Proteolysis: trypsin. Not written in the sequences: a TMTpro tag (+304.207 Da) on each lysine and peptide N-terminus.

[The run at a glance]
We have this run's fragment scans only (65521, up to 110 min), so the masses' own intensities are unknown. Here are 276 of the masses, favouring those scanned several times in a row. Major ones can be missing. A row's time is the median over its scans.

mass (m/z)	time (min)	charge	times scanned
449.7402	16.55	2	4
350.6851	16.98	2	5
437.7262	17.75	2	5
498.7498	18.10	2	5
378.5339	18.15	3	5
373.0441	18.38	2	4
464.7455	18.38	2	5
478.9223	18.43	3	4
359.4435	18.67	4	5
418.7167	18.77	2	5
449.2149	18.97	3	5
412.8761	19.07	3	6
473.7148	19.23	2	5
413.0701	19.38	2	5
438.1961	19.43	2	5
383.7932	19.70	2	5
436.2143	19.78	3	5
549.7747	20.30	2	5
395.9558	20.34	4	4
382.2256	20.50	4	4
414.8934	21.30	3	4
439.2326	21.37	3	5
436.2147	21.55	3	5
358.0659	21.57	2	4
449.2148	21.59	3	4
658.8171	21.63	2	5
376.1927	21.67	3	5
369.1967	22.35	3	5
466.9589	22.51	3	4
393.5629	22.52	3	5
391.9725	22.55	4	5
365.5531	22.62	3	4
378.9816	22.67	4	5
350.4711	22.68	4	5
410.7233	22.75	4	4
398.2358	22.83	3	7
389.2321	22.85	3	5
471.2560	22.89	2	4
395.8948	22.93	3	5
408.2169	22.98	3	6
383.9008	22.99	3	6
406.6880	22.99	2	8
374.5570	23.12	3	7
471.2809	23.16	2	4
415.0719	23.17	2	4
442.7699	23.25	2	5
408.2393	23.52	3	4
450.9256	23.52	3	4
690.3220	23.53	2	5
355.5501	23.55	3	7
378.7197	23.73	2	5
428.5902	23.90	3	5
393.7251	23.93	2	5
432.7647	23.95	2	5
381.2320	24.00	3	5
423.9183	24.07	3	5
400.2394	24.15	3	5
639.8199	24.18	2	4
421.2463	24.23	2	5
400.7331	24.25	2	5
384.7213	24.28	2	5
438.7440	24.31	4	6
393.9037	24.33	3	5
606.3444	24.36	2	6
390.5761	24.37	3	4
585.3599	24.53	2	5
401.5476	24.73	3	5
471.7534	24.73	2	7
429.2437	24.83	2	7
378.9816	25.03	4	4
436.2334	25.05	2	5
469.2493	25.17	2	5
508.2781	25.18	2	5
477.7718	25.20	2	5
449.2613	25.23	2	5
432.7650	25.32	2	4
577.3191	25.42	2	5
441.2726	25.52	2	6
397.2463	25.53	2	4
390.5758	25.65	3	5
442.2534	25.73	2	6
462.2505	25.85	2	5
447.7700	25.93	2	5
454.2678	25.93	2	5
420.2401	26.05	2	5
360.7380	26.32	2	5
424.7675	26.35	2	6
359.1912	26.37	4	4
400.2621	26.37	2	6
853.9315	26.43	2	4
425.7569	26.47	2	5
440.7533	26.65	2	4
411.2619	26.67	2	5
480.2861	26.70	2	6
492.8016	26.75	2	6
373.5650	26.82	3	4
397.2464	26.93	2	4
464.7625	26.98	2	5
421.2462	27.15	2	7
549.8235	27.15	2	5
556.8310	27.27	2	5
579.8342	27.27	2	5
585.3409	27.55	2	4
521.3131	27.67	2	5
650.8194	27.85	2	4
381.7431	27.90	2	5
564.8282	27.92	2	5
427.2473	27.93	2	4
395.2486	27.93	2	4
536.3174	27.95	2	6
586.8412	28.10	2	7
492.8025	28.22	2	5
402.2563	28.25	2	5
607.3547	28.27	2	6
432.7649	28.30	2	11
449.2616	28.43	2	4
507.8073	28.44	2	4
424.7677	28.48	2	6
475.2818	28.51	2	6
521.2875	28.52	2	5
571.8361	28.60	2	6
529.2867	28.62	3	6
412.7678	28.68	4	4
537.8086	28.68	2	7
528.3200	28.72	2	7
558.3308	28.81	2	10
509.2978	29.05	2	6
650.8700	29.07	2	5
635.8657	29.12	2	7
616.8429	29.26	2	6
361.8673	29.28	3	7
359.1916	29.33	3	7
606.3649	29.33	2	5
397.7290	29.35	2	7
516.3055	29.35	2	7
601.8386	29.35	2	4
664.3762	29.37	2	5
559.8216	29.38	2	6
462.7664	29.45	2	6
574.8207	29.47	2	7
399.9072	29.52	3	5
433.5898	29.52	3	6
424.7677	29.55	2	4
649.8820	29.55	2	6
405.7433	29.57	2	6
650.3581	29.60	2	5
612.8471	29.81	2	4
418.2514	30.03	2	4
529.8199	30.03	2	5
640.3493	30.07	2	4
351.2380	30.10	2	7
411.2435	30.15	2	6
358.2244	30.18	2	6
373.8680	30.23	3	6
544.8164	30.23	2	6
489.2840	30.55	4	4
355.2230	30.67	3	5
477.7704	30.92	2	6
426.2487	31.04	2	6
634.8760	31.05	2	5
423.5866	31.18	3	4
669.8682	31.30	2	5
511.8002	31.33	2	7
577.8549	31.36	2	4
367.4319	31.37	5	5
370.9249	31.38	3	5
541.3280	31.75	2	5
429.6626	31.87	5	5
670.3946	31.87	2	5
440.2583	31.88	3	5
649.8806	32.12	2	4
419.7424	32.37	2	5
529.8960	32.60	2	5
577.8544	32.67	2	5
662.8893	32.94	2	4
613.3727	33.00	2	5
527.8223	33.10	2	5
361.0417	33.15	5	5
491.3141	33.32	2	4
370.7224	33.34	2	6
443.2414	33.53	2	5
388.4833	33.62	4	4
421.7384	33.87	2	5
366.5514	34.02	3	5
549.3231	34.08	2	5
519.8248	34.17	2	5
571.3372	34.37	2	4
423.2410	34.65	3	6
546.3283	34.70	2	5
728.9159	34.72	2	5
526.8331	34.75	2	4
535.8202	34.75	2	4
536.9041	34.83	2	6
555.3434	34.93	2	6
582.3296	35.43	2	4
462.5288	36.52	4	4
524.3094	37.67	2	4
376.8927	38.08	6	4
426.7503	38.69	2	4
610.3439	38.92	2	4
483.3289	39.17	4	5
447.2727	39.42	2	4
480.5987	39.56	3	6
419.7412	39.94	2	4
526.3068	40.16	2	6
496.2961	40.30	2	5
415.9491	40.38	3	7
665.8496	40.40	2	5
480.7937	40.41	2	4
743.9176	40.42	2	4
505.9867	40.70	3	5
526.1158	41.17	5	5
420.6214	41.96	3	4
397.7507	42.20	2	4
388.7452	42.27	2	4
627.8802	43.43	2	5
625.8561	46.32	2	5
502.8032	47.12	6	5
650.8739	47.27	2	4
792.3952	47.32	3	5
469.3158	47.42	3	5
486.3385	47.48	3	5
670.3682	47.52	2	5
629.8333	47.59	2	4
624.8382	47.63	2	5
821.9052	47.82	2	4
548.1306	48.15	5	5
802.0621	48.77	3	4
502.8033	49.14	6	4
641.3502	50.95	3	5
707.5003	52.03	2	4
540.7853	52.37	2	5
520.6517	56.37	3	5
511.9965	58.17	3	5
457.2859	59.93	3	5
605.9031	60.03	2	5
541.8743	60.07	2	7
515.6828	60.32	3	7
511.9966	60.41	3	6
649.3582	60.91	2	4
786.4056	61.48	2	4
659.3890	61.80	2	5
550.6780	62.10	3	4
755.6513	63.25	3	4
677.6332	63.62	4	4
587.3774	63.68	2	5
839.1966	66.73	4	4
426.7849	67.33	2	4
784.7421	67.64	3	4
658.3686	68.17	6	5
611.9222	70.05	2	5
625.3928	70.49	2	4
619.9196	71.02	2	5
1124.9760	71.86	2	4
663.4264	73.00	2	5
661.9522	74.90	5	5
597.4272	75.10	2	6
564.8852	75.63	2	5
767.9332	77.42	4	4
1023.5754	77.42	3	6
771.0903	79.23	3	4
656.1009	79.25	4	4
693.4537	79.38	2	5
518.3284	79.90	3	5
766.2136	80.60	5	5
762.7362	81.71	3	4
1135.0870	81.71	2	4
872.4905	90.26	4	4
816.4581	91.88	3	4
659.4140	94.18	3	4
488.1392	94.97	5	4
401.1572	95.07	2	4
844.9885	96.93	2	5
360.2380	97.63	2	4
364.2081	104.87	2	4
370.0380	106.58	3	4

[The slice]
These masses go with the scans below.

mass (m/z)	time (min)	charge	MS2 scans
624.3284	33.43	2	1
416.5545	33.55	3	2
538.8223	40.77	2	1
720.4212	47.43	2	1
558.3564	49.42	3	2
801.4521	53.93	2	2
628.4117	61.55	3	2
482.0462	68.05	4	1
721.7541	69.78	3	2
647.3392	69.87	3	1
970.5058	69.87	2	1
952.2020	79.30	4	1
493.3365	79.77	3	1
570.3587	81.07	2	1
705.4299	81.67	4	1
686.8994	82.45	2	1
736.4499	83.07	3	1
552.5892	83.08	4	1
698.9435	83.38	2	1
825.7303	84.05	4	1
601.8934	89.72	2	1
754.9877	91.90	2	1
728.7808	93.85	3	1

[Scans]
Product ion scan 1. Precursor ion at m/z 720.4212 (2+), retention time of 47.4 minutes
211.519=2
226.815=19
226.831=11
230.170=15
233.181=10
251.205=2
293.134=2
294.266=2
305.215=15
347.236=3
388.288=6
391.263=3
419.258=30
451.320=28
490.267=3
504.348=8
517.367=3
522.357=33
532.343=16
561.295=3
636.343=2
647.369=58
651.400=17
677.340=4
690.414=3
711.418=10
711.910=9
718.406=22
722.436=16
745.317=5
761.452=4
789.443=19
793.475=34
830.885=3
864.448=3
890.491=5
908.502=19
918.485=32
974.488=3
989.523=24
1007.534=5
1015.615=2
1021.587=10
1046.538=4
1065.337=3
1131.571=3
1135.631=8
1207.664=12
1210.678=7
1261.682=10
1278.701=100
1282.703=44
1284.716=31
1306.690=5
Peptide call: NLDAAEAK (near certain, 99%)
Peak annotations:
ion	m/z
cleaved tag	305.215
a1	391.263
b1	419.258
y1	451.320
a2	504.348
y2	522.357
b2	532.343
b3	647.369
y3	651.400
a4	690.414
precursor-H2O²⁺	711.418
precursor-NH3²⁺	711.910
b4	718.406
y4	722.436
a5	761.452
b5	789.443
y5	793.475
y6-H2O	890.491
y6	908.502
b6	918.485
b7	989.523
y7	1021.587

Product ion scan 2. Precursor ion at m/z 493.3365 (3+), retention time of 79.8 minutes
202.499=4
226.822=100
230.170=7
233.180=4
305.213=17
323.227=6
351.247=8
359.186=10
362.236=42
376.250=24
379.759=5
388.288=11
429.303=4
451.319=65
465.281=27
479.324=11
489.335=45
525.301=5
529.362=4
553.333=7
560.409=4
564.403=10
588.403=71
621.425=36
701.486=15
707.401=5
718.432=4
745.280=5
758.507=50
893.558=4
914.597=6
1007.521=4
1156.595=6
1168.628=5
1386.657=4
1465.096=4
Peptide call: AIVIGVGLK (near certain, 99%)
Peak annotations:
ion	m/z
cleaved tag	305.213
b1	376.250
y1	451.319
b2	489.335
a3	560.409
y2	564.403
b3	588.403
y3	621.425
b4	701.486
b5	758.507
b7	914.597

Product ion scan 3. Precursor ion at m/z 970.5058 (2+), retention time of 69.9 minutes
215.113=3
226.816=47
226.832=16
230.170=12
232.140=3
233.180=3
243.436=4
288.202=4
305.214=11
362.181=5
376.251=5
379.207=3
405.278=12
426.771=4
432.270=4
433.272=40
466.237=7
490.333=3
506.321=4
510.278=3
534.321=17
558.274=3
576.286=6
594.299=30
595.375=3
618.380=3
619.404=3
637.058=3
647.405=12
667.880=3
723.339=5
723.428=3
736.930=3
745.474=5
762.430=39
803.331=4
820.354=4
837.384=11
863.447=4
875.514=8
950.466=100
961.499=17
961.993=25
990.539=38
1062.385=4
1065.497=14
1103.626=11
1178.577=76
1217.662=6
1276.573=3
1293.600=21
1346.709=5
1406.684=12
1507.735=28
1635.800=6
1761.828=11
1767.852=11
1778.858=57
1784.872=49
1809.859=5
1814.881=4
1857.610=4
Peptide call: QTIDLDINEQSFGR (toss-up, 50%); alternatively QTLDLDINEQSFGR (toss-up, 50%)
Peak annotations for the leading candidate:
ion	m/z
y2-NH3	215.113
y2	232.140
cleaved tag	305.214
y3-NH3	362.181
y3	379.207
a1	405.278
b1	433.272
y4	466.237
a2	506.321
b2	534.321
y5-H2O	576.286
y5	594.299
a3	619.404
b3	647.405
y6	723.339
b4	762.430
y7-NH3	820.354
y7	837.384
b5	875.514
y8	950.466
precursor-H2O²⁺	961.499
precursor-NH3²⁺	961.993
b6	990.539
y9	1065.497
b7	1103.626
y10	1178.577
b8	1217.662
y11-NH3	1276.573
y11	1293.600
b9	1346.709
y12	1406.684
y13	1507.735

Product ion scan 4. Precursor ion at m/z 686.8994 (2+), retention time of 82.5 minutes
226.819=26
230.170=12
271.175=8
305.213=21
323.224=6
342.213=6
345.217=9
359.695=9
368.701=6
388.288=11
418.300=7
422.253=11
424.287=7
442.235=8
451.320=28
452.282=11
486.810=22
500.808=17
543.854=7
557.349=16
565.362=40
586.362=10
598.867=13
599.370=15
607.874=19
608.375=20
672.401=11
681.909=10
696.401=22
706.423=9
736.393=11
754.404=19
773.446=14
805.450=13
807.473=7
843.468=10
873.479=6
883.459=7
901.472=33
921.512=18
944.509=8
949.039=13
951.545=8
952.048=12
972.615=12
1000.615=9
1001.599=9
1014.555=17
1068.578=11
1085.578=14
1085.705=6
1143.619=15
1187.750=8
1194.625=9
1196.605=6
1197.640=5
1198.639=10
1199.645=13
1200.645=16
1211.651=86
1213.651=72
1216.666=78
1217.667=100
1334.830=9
Peptide call: FNTSFLALR (near certain, 99%)
Peak annotations:
ion	m/z
y2-NH3	271.175
cleaved tag	305.213
y3-NH3	342.213
a1	424.287
b1	452.282
y6	706.423
b4-H2O	736.393
b4	754.404
y7	807.473
a5	873.479
b5-H2O	883.459
b5	901.472
y8	921.512
b6	1014.555

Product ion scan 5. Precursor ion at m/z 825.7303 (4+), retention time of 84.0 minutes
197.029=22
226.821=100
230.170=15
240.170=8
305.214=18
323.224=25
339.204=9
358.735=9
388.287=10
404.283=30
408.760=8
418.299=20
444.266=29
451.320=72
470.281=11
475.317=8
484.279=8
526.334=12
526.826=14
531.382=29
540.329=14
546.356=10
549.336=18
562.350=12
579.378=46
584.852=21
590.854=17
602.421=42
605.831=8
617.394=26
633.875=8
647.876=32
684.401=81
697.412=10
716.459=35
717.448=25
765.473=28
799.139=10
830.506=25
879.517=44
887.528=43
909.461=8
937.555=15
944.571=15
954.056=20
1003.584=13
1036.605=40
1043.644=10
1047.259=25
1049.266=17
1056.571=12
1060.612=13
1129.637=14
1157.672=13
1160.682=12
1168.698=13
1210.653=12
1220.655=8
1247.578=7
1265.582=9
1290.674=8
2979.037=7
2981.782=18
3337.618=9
Peptide call: AVLEVAGVHNVLAKAYGSTNPINVVR (very likely, 85%)
Peak annotations:
ion	m/z
cleaved tag	305.214
b2	475.317
b9²⁺	590.854
b10²⁺	647.876
b11²⁺	697.412
b4	717.448
b7	944.571
y15²⁺	954.056
y16²⁺	1003.584
b8	1043.644
y10	1056.571
y17²⁺	1060.612
y12	1290.674

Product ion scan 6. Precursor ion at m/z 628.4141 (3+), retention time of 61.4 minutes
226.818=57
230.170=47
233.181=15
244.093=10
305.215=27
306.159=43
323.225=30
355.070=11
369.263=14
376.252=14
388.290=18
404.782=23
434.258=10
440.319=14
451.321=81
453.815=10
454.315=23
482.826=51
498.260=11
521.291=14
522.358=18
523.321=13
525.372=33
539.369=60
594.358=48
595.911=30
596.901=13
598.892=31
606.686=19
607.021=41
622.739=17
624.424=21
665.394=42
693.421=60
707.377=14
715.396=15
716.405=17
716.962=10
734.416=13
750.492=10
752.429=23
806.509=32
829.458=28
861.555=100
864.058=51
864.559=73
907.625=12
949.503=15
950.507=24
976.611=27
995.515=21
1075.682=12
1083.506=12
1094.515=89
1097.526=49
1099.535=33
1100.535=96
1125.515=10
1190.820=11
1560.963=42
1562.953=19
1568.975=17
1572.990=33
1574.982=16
Peptide call: KAVGLLGNAK (near certain, 99%)
Peak annotations:
ion	m/z
cleaved tag	305.215
b1²⁺	369.263
b2²⁺	404.782
y1	451.321
b3²⁺	454.315
b4²⁺	482.826
y2	522.358
b5²⁺	539.369
b6²⁺	595.911
precursor-NH3³⁺	622.739
b7²⁺	624.424
y4	693.421
b9²⁺	716.962
y5	806.509
b3	907.625
y7	976.611
y8	1075.682
b6	1190.820

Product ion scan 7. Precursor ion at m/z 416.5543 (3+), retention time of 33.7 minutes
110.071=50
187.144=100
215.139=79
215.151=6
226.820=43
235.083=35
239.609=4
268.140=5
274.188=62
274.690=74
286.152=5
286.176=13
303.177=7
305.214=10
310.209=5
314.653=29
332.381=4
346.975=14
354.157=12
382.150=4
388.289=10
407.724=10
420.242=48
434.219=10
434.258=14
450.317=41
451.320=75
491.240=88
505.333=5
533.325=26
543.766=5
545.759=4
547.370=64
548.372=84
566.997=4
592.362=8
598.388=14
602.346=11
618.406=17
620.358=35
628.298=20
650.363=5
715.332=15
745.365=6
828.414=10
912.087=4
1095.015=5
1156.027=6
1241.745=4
Peptide call: DLSHGMQR (near certain, 99%)
Peak annotations:
ion	m/z
immonium H	110.071
y2-NH3	286.152
y2	303.177
cleaved tag	305.214
y5²⁺	314.653
b5²⁺	407.724
b1	420.242
y3	434.219
y4	491.240
a2	505.333
b2	533.325
a3	592.362
b3-H2O	602.346
b3	620.358
y5	628.298
y6	715.332
y7	828.414

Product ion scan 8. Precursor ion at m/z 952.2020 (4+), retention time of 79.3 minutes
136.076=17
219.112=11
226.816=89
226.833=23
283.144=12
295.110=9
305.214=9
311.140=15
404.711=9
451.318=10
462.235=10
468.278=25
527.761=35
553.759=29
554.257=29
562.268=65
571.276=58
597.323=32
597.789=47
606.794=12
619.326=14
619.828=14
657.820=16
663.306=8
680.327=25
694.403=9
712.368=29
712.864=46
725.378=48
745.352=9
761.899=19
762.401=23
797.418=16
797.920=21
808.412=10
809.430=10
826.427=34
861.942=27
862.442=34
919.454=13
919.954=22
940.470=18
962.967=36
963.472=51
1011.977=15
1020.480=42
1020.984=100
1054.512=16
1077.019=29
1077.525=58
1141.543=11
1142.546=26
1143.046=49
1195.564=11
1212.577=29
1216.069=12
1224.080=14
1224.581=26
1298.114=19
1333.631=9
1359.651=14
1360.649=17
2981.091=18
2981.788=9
Peptide call: YEQTNNSAFYMIDSDEAVWNTGRDEGGK (near certain, 99%)
Peak annotations:
ion	m/z
immonium Y	136.076
cleaved tag	305.214
y1	451.318
b1	468.278
b2	597.323
y9²⁺	619.326
y9²⁺ M+1	619.828
y4	694.403
y10²⁺	712.368
y10²⁺ M+1	712.864
b3	725.378
y11²⁺	761.899
y11²⁺ M+1	762.401
y12²⁺	797.418
y12²⁺ M+1	797.920
b4-H2O	808.412
y5	809.430
b4	826.427
y13²⁺	861.942
y13²⁺ M+1	862.442
y14²⁺	919.454
y14²⁺ M+1	919.954
b5	940.470
y15²⁺	962.967
y15²⁺ M+1	963.472
y16-NH3²⁺	1011.977
y16²⁺	1020.480
y16²⁺ M+1	1020.984
b6	1054.512
y17²⁺	1077.019
y17²⁺ M+1	1077.525
b7	1141.543
y18²⁺	1142.546
y18²⁺ M+1	1143.046
b8-NH3	1195.564
b8	1212.577
y19²⁺	1224.080
y19²⁺ M+1	1224.581
b9	1359.651
b9 M+1	1360.649

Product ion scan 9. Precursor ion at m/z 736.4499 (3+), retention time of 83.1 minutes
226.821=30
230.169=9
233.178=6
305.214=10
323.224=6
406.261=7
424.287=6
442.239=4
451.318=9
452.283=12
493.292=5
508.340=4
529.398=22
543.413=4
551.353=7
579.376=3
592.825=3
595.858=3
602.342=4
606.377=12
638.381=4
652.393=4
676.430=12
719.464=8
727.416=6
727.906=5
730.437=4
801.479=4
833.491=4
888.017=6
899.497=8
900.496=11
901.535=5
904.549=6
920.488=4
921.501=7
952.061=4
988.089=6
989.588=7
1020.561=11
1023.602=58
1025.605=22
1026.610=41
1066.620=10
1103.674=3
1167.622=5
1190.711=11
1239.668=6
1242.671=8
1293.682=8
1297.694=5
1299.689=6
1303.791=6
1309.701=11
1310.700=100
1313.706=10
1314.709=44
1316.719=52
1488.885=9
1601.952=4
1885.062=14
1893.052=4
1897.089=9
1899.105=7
Peptide call: TSLINAISGLTRPQK (near certain, 99%)
Peak annotations:
ion	m/z
cleaved tag	305.214
b1	406.261
y1	451.318
b2	493.292
y2	579.376
y8²⁺	595.858
b3	606.377
y9²⁺	652.393
y3	676.430
b4	719.464
precursor-H2O³⁺	730.437
y12²⁺	801.479
b5	833.491
y14²⁺	901.535
b6	904.549
y7	1103.674
y8	1190.711
y9	1303.791
y11	1488.885
y12	1601.952

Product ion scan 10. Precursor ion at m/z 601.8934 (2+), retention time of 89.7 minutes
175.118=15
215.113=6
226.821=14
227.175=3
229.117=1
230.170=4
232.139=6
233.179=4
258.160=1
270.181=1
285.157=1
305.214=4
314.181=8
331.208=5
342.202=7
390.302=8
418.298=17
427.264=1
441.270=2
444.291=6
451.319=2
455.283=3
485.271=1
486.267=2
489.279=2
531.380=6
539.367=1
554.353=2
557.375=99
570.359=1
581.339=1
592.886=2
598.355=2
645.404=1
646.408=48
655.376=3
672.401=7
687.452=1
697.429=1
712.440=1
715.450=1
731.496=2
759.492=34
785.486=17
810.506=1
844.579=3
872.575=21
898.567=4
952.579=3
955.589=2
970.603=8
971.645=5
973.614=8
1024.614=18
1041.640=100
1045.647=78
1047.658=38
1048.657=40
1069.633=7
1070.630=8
Peptide call: IIDLLVGR (near certain, 99%)
Peak annotations:
ion	m/z
y1	175.118
y2-NH3	215.113
int(LL)	227.175
int(ID)	229.117
y2	232.139
int(LVG)	270.181
cleaved tag	305.214
y3-NH3	314.181
y3	331.208
int(IDL)	342.202
a1	390.302
b1	418.298
y4-NH3	427.264
int(DLLV)	441.270
y4	444.291
int(IDLL)	455.283
b2	531.380
y5	557.375
precursor-H2O²⁺	592.886
b3	646.408
y6-NH3	655.376
y6	672.401
a4	731.496
b4	759.492
y7	785.486
a5	844.579
b5	872.575
b6	971.645

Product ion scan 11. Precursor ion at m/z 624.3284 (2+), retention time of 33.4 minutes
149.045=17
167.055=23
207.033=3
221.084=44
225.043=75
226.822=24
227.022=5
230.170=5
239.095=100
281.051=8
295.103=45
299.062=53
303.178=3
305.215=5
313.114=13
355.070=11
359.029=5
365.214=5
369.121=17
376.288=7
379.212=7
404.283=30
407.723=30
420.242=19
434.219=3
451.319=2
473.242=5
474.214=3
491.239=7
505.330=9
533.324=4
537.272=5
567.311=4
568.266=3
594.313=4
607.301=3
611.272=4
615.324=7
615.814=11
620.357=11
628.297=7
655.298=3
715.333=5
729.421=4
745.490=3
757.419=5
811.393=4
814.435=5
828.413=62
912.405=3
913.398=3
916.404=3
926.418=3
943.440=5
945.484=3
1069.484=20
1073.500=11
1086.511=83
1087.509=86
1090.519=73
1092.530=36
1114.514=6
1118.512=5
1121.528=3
Same neutral mass as scan 7, in a different charge state and at about the same time. The peaks in common include that scan's b3, b5²⁺, y2, y3, y4, y5, y6 and y7.
Peptide call: DLSHGMQR (near certain, 99%)
Peak annotations:
ion	m/z
y2	303.178
cleaved tag	305.215
b4²⁺	379.212
b5²⁺	407.723
b1	420.242
y3	434.219
b6²⁺	473.242
y4-NH3	474.214
y4	491.239
a2	505.330
b2	533.324
b7²⁺	537.272
y5-NH3	611.272
precursor-H2O²⁺	615.324
precursor-NH3²⁺	615.814
b3	620.357
y5	628.297
y6	715.333
a4	729.421
b4	757.419
y7-NH3	811.393
b5	814.435
y7	828.413
b6	945.484

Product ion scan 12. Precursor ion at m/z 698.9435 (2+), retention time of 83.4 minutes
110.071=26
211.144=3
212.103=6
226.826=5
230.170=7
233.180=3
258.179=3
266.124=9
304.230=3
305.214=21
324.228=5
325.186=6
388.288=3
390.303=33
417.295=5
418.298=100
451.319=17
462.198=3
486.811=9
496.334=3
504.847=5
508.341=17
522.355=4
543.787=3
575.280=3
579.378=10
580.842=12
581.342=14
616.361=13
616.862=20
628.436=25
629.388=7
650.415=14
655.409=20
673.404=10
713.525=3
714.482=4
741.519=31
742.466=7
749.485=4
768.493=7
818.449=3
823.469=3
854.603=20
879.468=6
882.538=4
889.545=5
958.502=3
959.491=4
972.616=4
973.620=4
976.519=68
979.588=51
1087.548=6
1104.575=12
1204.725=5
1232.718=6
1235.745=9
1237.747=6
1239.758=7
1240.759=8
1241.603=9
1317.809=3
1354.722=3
Peptide call: LPNIFGK (near certain, 99%)
Peak annotations:
ion	m/z
cleaved tag	305.214
int(PNI)	325.186
a1	390.303
b1	418.298
y1	451.319
y2	508.341
b3	629.388
y3	655.409
y4	768.493
y5	882.538
b5	889.545
y6	979.588

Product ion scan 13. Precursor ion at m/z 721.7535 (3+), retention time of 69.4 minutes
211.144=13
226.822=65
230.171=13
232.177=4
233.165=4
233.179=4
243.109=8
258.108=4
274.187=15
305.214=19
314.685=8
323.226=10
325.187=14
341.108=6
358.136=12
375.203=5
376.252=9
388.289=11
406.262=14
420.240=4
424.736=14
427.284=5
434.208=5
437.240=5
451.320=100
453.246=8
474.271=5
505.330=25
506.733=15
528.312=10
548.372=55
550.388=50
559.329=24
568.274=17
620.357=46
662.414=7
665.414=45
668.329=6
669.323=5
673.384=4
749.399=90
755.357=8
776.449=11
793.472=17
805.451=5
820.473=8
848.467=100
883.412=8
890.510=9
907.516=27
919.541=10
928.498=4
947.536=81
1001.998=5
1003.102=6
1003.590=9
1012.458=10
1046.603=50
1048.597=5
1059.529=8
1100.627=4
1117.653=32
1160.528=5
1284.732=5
Peptide call: TVN(+0.98)EVVVPINQDVK (near certain, 99%)
Peak annotations:
ion	m/z
int(PI)	211.144
int(NQ)	243.109
cleaved tag	305.214
int(PIN)	325.187
int(NQD)	358.136
b1	406.262
y1	451.320
int(PINQ)	453.246
b2	505.330
y2	550.388
y7²⁺	559.329
int(PINQD)	568.274
b3	620.357
y3	665.414
b4	749.399
y4-NH3	776.449
y4	793.472
a5	820.473
b5	848.467
y5	907.516
a6	919.541
b6	947.536
b7	1046.603
y7-NH3	1100.627
y7	1117.653

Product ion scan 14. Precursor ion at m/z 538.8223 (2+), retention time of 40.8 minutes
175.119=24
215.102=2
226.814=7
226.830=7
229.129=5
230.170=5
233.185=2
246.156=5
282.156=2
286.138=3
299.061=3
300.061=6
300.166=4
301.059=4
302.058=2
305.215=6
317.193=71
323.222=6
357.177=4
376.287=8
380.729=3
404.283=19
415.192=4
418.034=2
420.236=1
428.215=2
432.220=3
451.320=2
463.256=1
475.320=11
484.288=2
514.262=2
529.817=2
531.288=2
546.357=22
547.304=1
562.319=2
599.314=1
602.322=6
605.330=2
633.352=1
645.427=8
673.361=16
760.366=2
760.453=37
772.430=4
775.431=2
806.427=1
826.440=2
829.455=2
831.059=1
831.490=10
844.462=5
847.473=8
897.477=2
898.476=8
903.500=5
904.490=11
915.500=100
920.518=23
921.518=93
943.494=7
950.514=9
Peptide call: VAAVDAAR (near certain, 99%)
Peak annotations:
ion	m/z
y1	175.119
int(VD)	215.102
y2-NH3	229.129
y2	246.156
int(AVD)	286.138
y3-NH3	300.166
cleaved tag	305.215
y3	317.193
int(AAVD)	357.177
a1	376.287
b1	404.283
y4-NH3	415.192
y4	432.220
b2	475.320
y5-NH3	514.262
precursor-H2O²⁺	529.817
y5	531.288
b3	546.357
y6	602.322
b4	645.427
y7	673.361
b5	760.453
b6	831.490

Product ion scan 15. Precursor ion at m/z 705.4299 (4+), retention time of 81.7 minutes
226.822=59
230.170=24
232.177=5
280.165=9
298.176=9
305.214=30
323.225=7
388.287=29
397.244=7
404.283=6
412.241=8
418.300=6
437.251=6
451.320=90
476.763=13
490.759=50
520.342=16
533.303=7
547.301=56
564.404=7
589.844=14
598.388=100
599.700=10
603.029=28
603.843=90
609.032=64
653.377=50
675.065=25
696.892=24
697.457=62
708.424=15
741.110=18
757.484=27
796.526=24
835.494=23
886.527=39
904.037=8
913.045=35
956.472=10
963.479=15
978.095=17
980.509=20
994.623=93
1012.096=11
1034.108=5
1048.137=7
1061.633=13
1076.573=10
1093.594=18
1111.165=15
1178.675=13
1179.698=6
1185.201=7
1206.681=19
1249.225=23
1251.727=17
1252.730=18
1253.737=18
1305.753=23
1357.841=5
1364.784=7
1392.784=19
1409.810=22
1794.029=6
Peptide call: RENFELLVSKPTVVFK (near certain, 99%)
Peak annotations:
ion	m/z
int(PTV-H2O)	280.165
int(PTV)	298.176
cleaved tag	305.214
int(PTVV)	397.244
y1	451.320
b5²⁺	490.759
int(SK)	520.342
b6²⁺	547.301
y2	598.388
b7²⁺	603.843
b10³⁺	609.032
b8²⁺	653.377
b12³⁺	675.065
b9²⁺	696.892
y3	697.457
b14³⁺	741.110
y8²⁺	757.484
y4	796.526
b10-H2O²⁺	904.037
b10²⁺	913.045
b5-NH3	963.479
b5	980.509
y6	994.623
b12²⁺	1012.096
b13²⁺	1061.633
b6-NH3	1076.573
b6	1093.594
b14²⁺	1111.165
y15²⁺	1179.698
b7	1206.681
b8	1305.753
a9	1364.784
b9	1392.784

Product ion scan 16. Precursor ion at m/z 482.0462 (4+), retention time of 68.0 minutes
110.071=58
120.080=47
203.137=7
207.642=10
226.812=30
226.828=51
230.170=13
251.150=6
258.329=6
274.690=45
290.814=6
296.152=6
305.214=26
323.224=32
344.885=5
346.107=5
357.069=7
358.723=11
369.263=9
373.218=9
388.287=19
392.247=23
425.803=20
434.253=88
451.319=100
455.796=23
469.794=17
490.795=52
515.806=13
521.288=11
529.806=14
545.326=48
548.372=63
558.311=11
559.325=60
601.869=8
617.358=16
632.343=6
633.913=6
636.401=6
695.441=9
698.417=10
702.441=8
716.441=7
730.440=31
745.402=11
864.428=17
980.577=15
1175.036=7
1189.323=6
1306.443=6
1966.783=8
Peptide call: SPAGLHLHIFPK (near certain, 99%)
Peak annotations:
ion	m/z
immonium H	110.071
immonium F	120.080
int(LH)	251.150
y2²⁺	274.690
cleaved tag	305.214
b8³⁺	373.218
b1	392.247
b6²⁺	434.253
y1	451.319
b7²⁺	490.795
y2	548.372
b8²⁺	559.325
b4	617.358
y3	695.441
a5	702.441
b5	730.440
b7	980.577

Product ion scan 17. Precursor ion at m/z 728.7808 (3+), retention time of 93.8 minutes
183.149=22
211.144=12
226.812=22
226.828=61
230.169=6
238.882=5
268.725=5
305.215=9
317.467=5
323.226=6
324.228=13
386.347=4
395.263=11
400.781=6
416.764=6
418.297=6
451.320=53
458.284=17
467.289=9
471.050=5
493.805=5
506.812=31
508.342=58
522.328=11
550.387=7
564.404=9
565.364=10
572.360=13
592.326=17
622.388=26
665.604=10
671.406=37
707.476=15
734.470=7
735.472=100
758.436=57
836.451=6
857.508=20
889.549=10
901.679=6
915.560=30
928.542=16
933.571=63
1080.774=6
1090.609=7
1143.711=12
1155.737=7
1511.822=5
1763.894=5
Peptide call: LFGLPTPILAVSYGK (near certain, 99%)
Peak annotations:
ion	m/z
int(LP-CO)	183.149
int(LP)	211.144
cleaved tag	305.215
int(PIL)	324.228
int(PILA)	395.263
b1	418.297
y1	451.320
y2	508.342
int(PTPIL)	522.328
b2	565.364
b3	622.388
y3	671.406
a4	707.476
b4	735.472
y4	758.436
y5	857.508
b6-H2O	915.560
y6	928.542
b6	933.571
b8	1143.711

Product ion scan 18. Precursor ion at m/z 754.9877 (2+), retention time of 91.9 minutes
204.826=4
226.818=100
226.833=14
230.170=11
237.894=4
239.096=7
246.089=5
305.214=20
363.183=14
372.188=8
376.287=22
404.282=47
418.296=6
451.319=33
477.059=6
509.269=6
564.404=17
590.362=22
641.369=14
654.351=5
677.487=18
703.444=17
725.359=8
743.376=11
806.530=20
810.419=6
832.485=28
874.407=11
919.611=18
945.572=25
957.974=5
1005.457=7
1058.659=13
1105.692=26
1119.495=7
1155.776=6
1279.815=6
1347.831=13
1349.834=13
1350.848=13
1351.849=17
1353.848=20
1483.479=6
Peptide call: VWLELLK (near certain, 99%)
Peak annotations:
ion	m/z
cleaved tag	305.214
a1	376.287
b1	404.282
y1	451.319
y2	564.404
b2	590.362
y3	677.487
b3	703.444
y4	806.530
b4	832.485
y5	919.611
b5	945.572
b6	1058.659
y6	1105.692

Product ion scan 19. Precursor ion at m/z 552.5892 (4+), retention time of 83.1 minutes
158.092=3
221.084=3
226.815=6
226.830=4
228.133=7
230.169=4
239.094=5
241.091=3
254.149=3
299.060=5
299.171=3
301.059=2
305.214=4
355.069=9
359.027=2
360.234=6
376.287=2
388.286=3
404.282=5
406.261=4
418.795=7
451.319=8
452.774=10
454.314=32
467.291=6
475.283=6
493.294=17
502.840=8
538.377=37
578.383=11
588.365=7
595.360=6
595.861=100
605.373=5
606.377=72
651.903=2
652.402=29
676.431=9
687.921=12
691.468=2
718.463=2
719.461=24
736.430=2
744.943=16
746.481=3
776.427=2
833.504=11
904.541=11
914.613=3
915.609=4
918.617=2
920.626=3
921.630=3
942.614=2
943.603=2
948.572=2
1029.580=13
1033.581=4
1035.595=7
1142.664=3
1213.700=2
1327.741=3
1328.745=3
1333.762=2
Same neutral mass as scan 9, in a different charge state and at about the same time. Recurring here: that scan's b3, b4, b5, b6, y1, y3, y8²⁺ and y9²⁺.
Peptide call: TSLINAISGLTRPQK (near certain, 99%)
Peak annotations:
ion	m/z
int(IN)	228.133
int(INA)	299.171
cleaved tag	305.214
b1	406.261
y1	451.319
y5²⁺	467.291
b2-H2O	475.283
b2	493.294
a3	578.383
b3-H2O	588.365
y8²⁺	595.861
b3	606.377
y9²⁺	652.402
y3	676.431
y10²⁺	687.921
a4	691.468
b4	719.461
y11-NH3²⁺	736.430
y11²⁺	744.943
b5	833.504
b6	904.541

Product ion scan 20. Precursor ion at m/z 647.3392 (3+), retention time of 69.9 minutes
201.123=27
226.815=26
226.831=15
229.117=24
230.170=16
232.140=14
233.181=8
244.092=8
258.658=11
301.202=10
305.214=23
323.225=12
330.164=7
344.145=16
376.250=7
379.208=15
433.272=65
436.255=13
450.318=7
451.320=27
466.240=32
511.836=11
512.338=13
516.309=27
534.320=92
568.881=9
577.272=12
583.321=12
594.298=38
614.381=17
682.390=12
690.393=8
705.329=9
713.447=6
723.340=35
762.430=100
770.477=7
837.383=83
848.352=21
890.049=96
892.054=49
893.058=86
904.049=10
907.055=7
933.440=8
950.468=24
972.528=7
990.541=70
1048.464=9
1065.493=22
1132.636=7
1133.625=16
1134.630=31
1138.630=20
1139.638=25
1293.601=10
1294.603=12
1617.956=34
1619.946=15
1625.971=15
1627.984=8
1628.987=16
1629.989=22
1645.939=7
Peptide call: QTIDLDINEQSFGR (toss-up, 50%); alternatively QTLDLDINEQSFGR (toss-up, 50%)
Peak annotations for the leading candidate:
ion	m/z
int(ID-CO)	201.123
int(ID)	229.117
y2	232.140
int(NE)	244.092
cleaved tag	305.214
int(TID)	330.164
int(DLD)	344.145
y3	379.208
b1	433.272
y4	466.240
b2-H2O	516.309
b2	534.320
y5-NH3	577.272
y5	594.298
y6-H2O	705.329
y6	723.340
b4	762.430
y7	837.383
y8-NH3	933.440
y8	950.468
b6-H2O	972.528
b6	990.541
y9-NH3	1048.464
y9	1065.493
y11	1293.601
y11 M+1	1294.603

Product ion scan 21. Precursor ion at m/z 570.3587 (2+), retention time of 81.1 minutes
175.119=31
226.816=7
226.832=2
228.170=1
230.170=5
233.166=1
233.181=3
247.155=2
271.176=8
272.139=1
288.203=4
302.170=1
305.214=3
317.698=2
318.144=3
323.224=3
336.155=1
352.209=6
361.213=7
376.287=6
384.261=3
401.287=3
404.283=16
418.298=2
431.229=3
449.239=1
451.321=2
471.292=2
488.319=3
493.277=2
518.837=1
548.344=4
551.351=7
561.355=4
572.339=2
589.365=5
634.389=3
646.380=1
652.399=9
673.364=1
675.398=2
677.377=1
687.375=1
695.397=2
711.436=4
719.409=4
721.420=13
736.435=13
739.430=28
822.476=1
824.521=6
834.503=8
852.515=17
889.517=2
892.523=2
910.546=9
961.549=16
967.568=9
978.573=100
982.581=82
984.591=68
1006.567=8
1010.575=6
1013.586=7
Peptide call: VFTSLLR (near certain, 99%)
Peak annotations:
ion	m/z
y1	175.119
y2-NH3	271.176
y2	288.203
int(TSL)	302.170
cleaved tag	305.214
int(FTS-H2O)	318.144
int(FTS)	336.155
a1	376.287
y3-NH3	384.261
y3	401.287
b1	404.283
int(FTSL)	449.239
y4-NH3	471.292
y4	488.319
b2	551.351
precursor-H2O²⁺	561.355
y5-NH3	572.339
y5	589.365
b3-H2O	634.389
b3	652.399
a4	711.436
y6-NH3	719.409
b4-H2O	721.420
y6	736.435
b4	739.430
a5	824.521
b5-H2O	834.503
b5	852.515

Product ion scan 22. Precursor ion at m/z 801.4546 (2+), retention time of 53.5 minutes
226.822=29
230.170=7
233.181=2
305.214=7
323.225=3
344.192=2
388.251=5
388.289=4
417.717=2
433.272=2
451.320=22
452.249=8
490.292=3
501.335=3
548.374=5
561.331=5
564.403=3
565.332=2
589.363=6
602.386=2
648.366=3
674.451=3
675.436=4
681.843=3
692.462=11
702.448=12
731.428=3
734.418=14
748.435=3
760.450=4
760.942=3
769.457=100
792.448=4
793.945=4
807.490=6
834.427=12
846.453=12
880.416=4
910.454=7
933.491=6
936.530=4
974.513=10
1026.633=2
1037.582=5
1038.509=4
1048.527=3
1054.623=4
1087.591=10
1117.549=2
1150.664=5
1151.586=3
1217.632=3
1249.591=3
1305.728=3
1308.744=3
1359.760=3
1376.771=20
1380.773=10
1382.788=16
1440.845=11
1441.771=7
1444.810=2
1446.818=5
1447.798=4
Peptide call: M(+15.99)LTEDQIK (near certain, 99%)
Peak annotations:
ion	m/z
cleaved tag	305.214
y1	451.320
b1	452.249
b2-CH4SO	501.335
y2	564.403
b2	565.332
b3-CH4SO	602.386
b3-H2O	648.366
y3-H2O	674.451
y3-NH3	675.436
y3	692.462
b4-CH4SO	731.428
precursor-CH4SO²⁺	769.457
precursor-H2O²⁺	792.448
y4	807.490
b5-CH4SO	846.453
b5	910.454
y5	936.530
b6-CH4SO	974.513
y6	1037.582
b6	1038.509
b7-CH4SO	1087.591
y7	1150.664
b7	1151.586

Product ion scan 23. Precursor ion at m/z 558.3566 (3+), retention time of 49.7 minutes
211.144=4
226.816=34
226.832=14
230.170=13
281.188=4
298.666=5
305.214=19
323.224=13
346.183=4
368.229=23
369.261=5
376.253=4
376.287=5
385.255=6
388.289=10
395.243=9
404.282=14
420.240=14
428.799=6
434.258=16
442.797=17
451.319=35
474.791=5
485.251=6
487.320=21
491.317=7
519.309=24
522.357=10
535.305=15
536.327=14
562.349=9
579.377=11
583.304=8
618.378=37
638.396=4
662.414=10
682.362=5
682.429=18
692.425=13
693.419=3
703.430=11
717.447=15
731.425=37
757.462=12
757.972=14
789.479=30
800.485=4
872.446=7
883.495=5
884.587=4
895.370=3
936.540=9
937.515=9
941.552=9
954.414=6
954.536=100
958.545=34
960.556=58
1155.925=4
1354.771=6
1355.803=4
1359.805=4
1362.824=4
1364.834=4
Peptide call: KFPP(+15.99)GAK (very likely, 90%)
Peak annotations:
ion	m/z
cleaved tag	305.214
b1²⁺	369.261
y5²⁺	395.243
b2²⁺	442.797
y1	451.319
b3²⁺	491.317
y2	522.357
y3-NH3	562.349
y3	579.377
y4	692.425
y5	789.479
b2	884.587
y6	936.540

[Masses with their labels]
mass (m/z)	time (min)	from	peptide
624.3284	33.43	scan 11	DLSHGMQR
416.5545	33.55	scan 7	DLSHGMQR
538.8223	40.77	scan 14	VAAVDAAR
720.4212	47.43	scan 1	NLDAAEAK
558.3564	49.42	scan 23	KFPP(+15.99)GAK
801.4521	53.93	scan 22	M(+15.99)LTEDQIK
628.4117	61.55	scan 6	KAVGLLGNAK
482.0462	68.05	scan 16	SPAGLHLHIFPK
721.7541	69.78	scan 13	TVN(+0.98)EVVVPINQDVK
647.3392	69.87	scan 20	QTIDLDINEQSFGR (I or L uncertain)
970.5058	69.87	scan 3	QTIDLDINEQSFGR (I or L uncertain)
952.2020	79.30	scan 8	YEQTNNSAFYMIDSDEAVWNTGRDEGGK
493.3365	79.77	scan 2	AIVIGVGLK
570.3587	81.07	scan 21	VFTSLLR
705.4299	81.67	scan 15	RENFELLVSKPTVVFK
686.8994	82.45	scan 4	FNTSFLALR
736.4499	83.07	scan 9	TSLINAISGLTRPQK
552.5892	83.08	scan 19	TSLINAISGLTRPQK
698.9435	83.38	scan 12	LPNIFGK
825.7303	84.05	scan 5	AVLEVAGVHNVLAKAYGSTNPINVVR
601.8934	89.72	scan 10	IIDLLVGR
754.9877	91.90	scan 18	VWLELLK
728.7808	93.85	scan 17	LFGLPTPILAVSYGK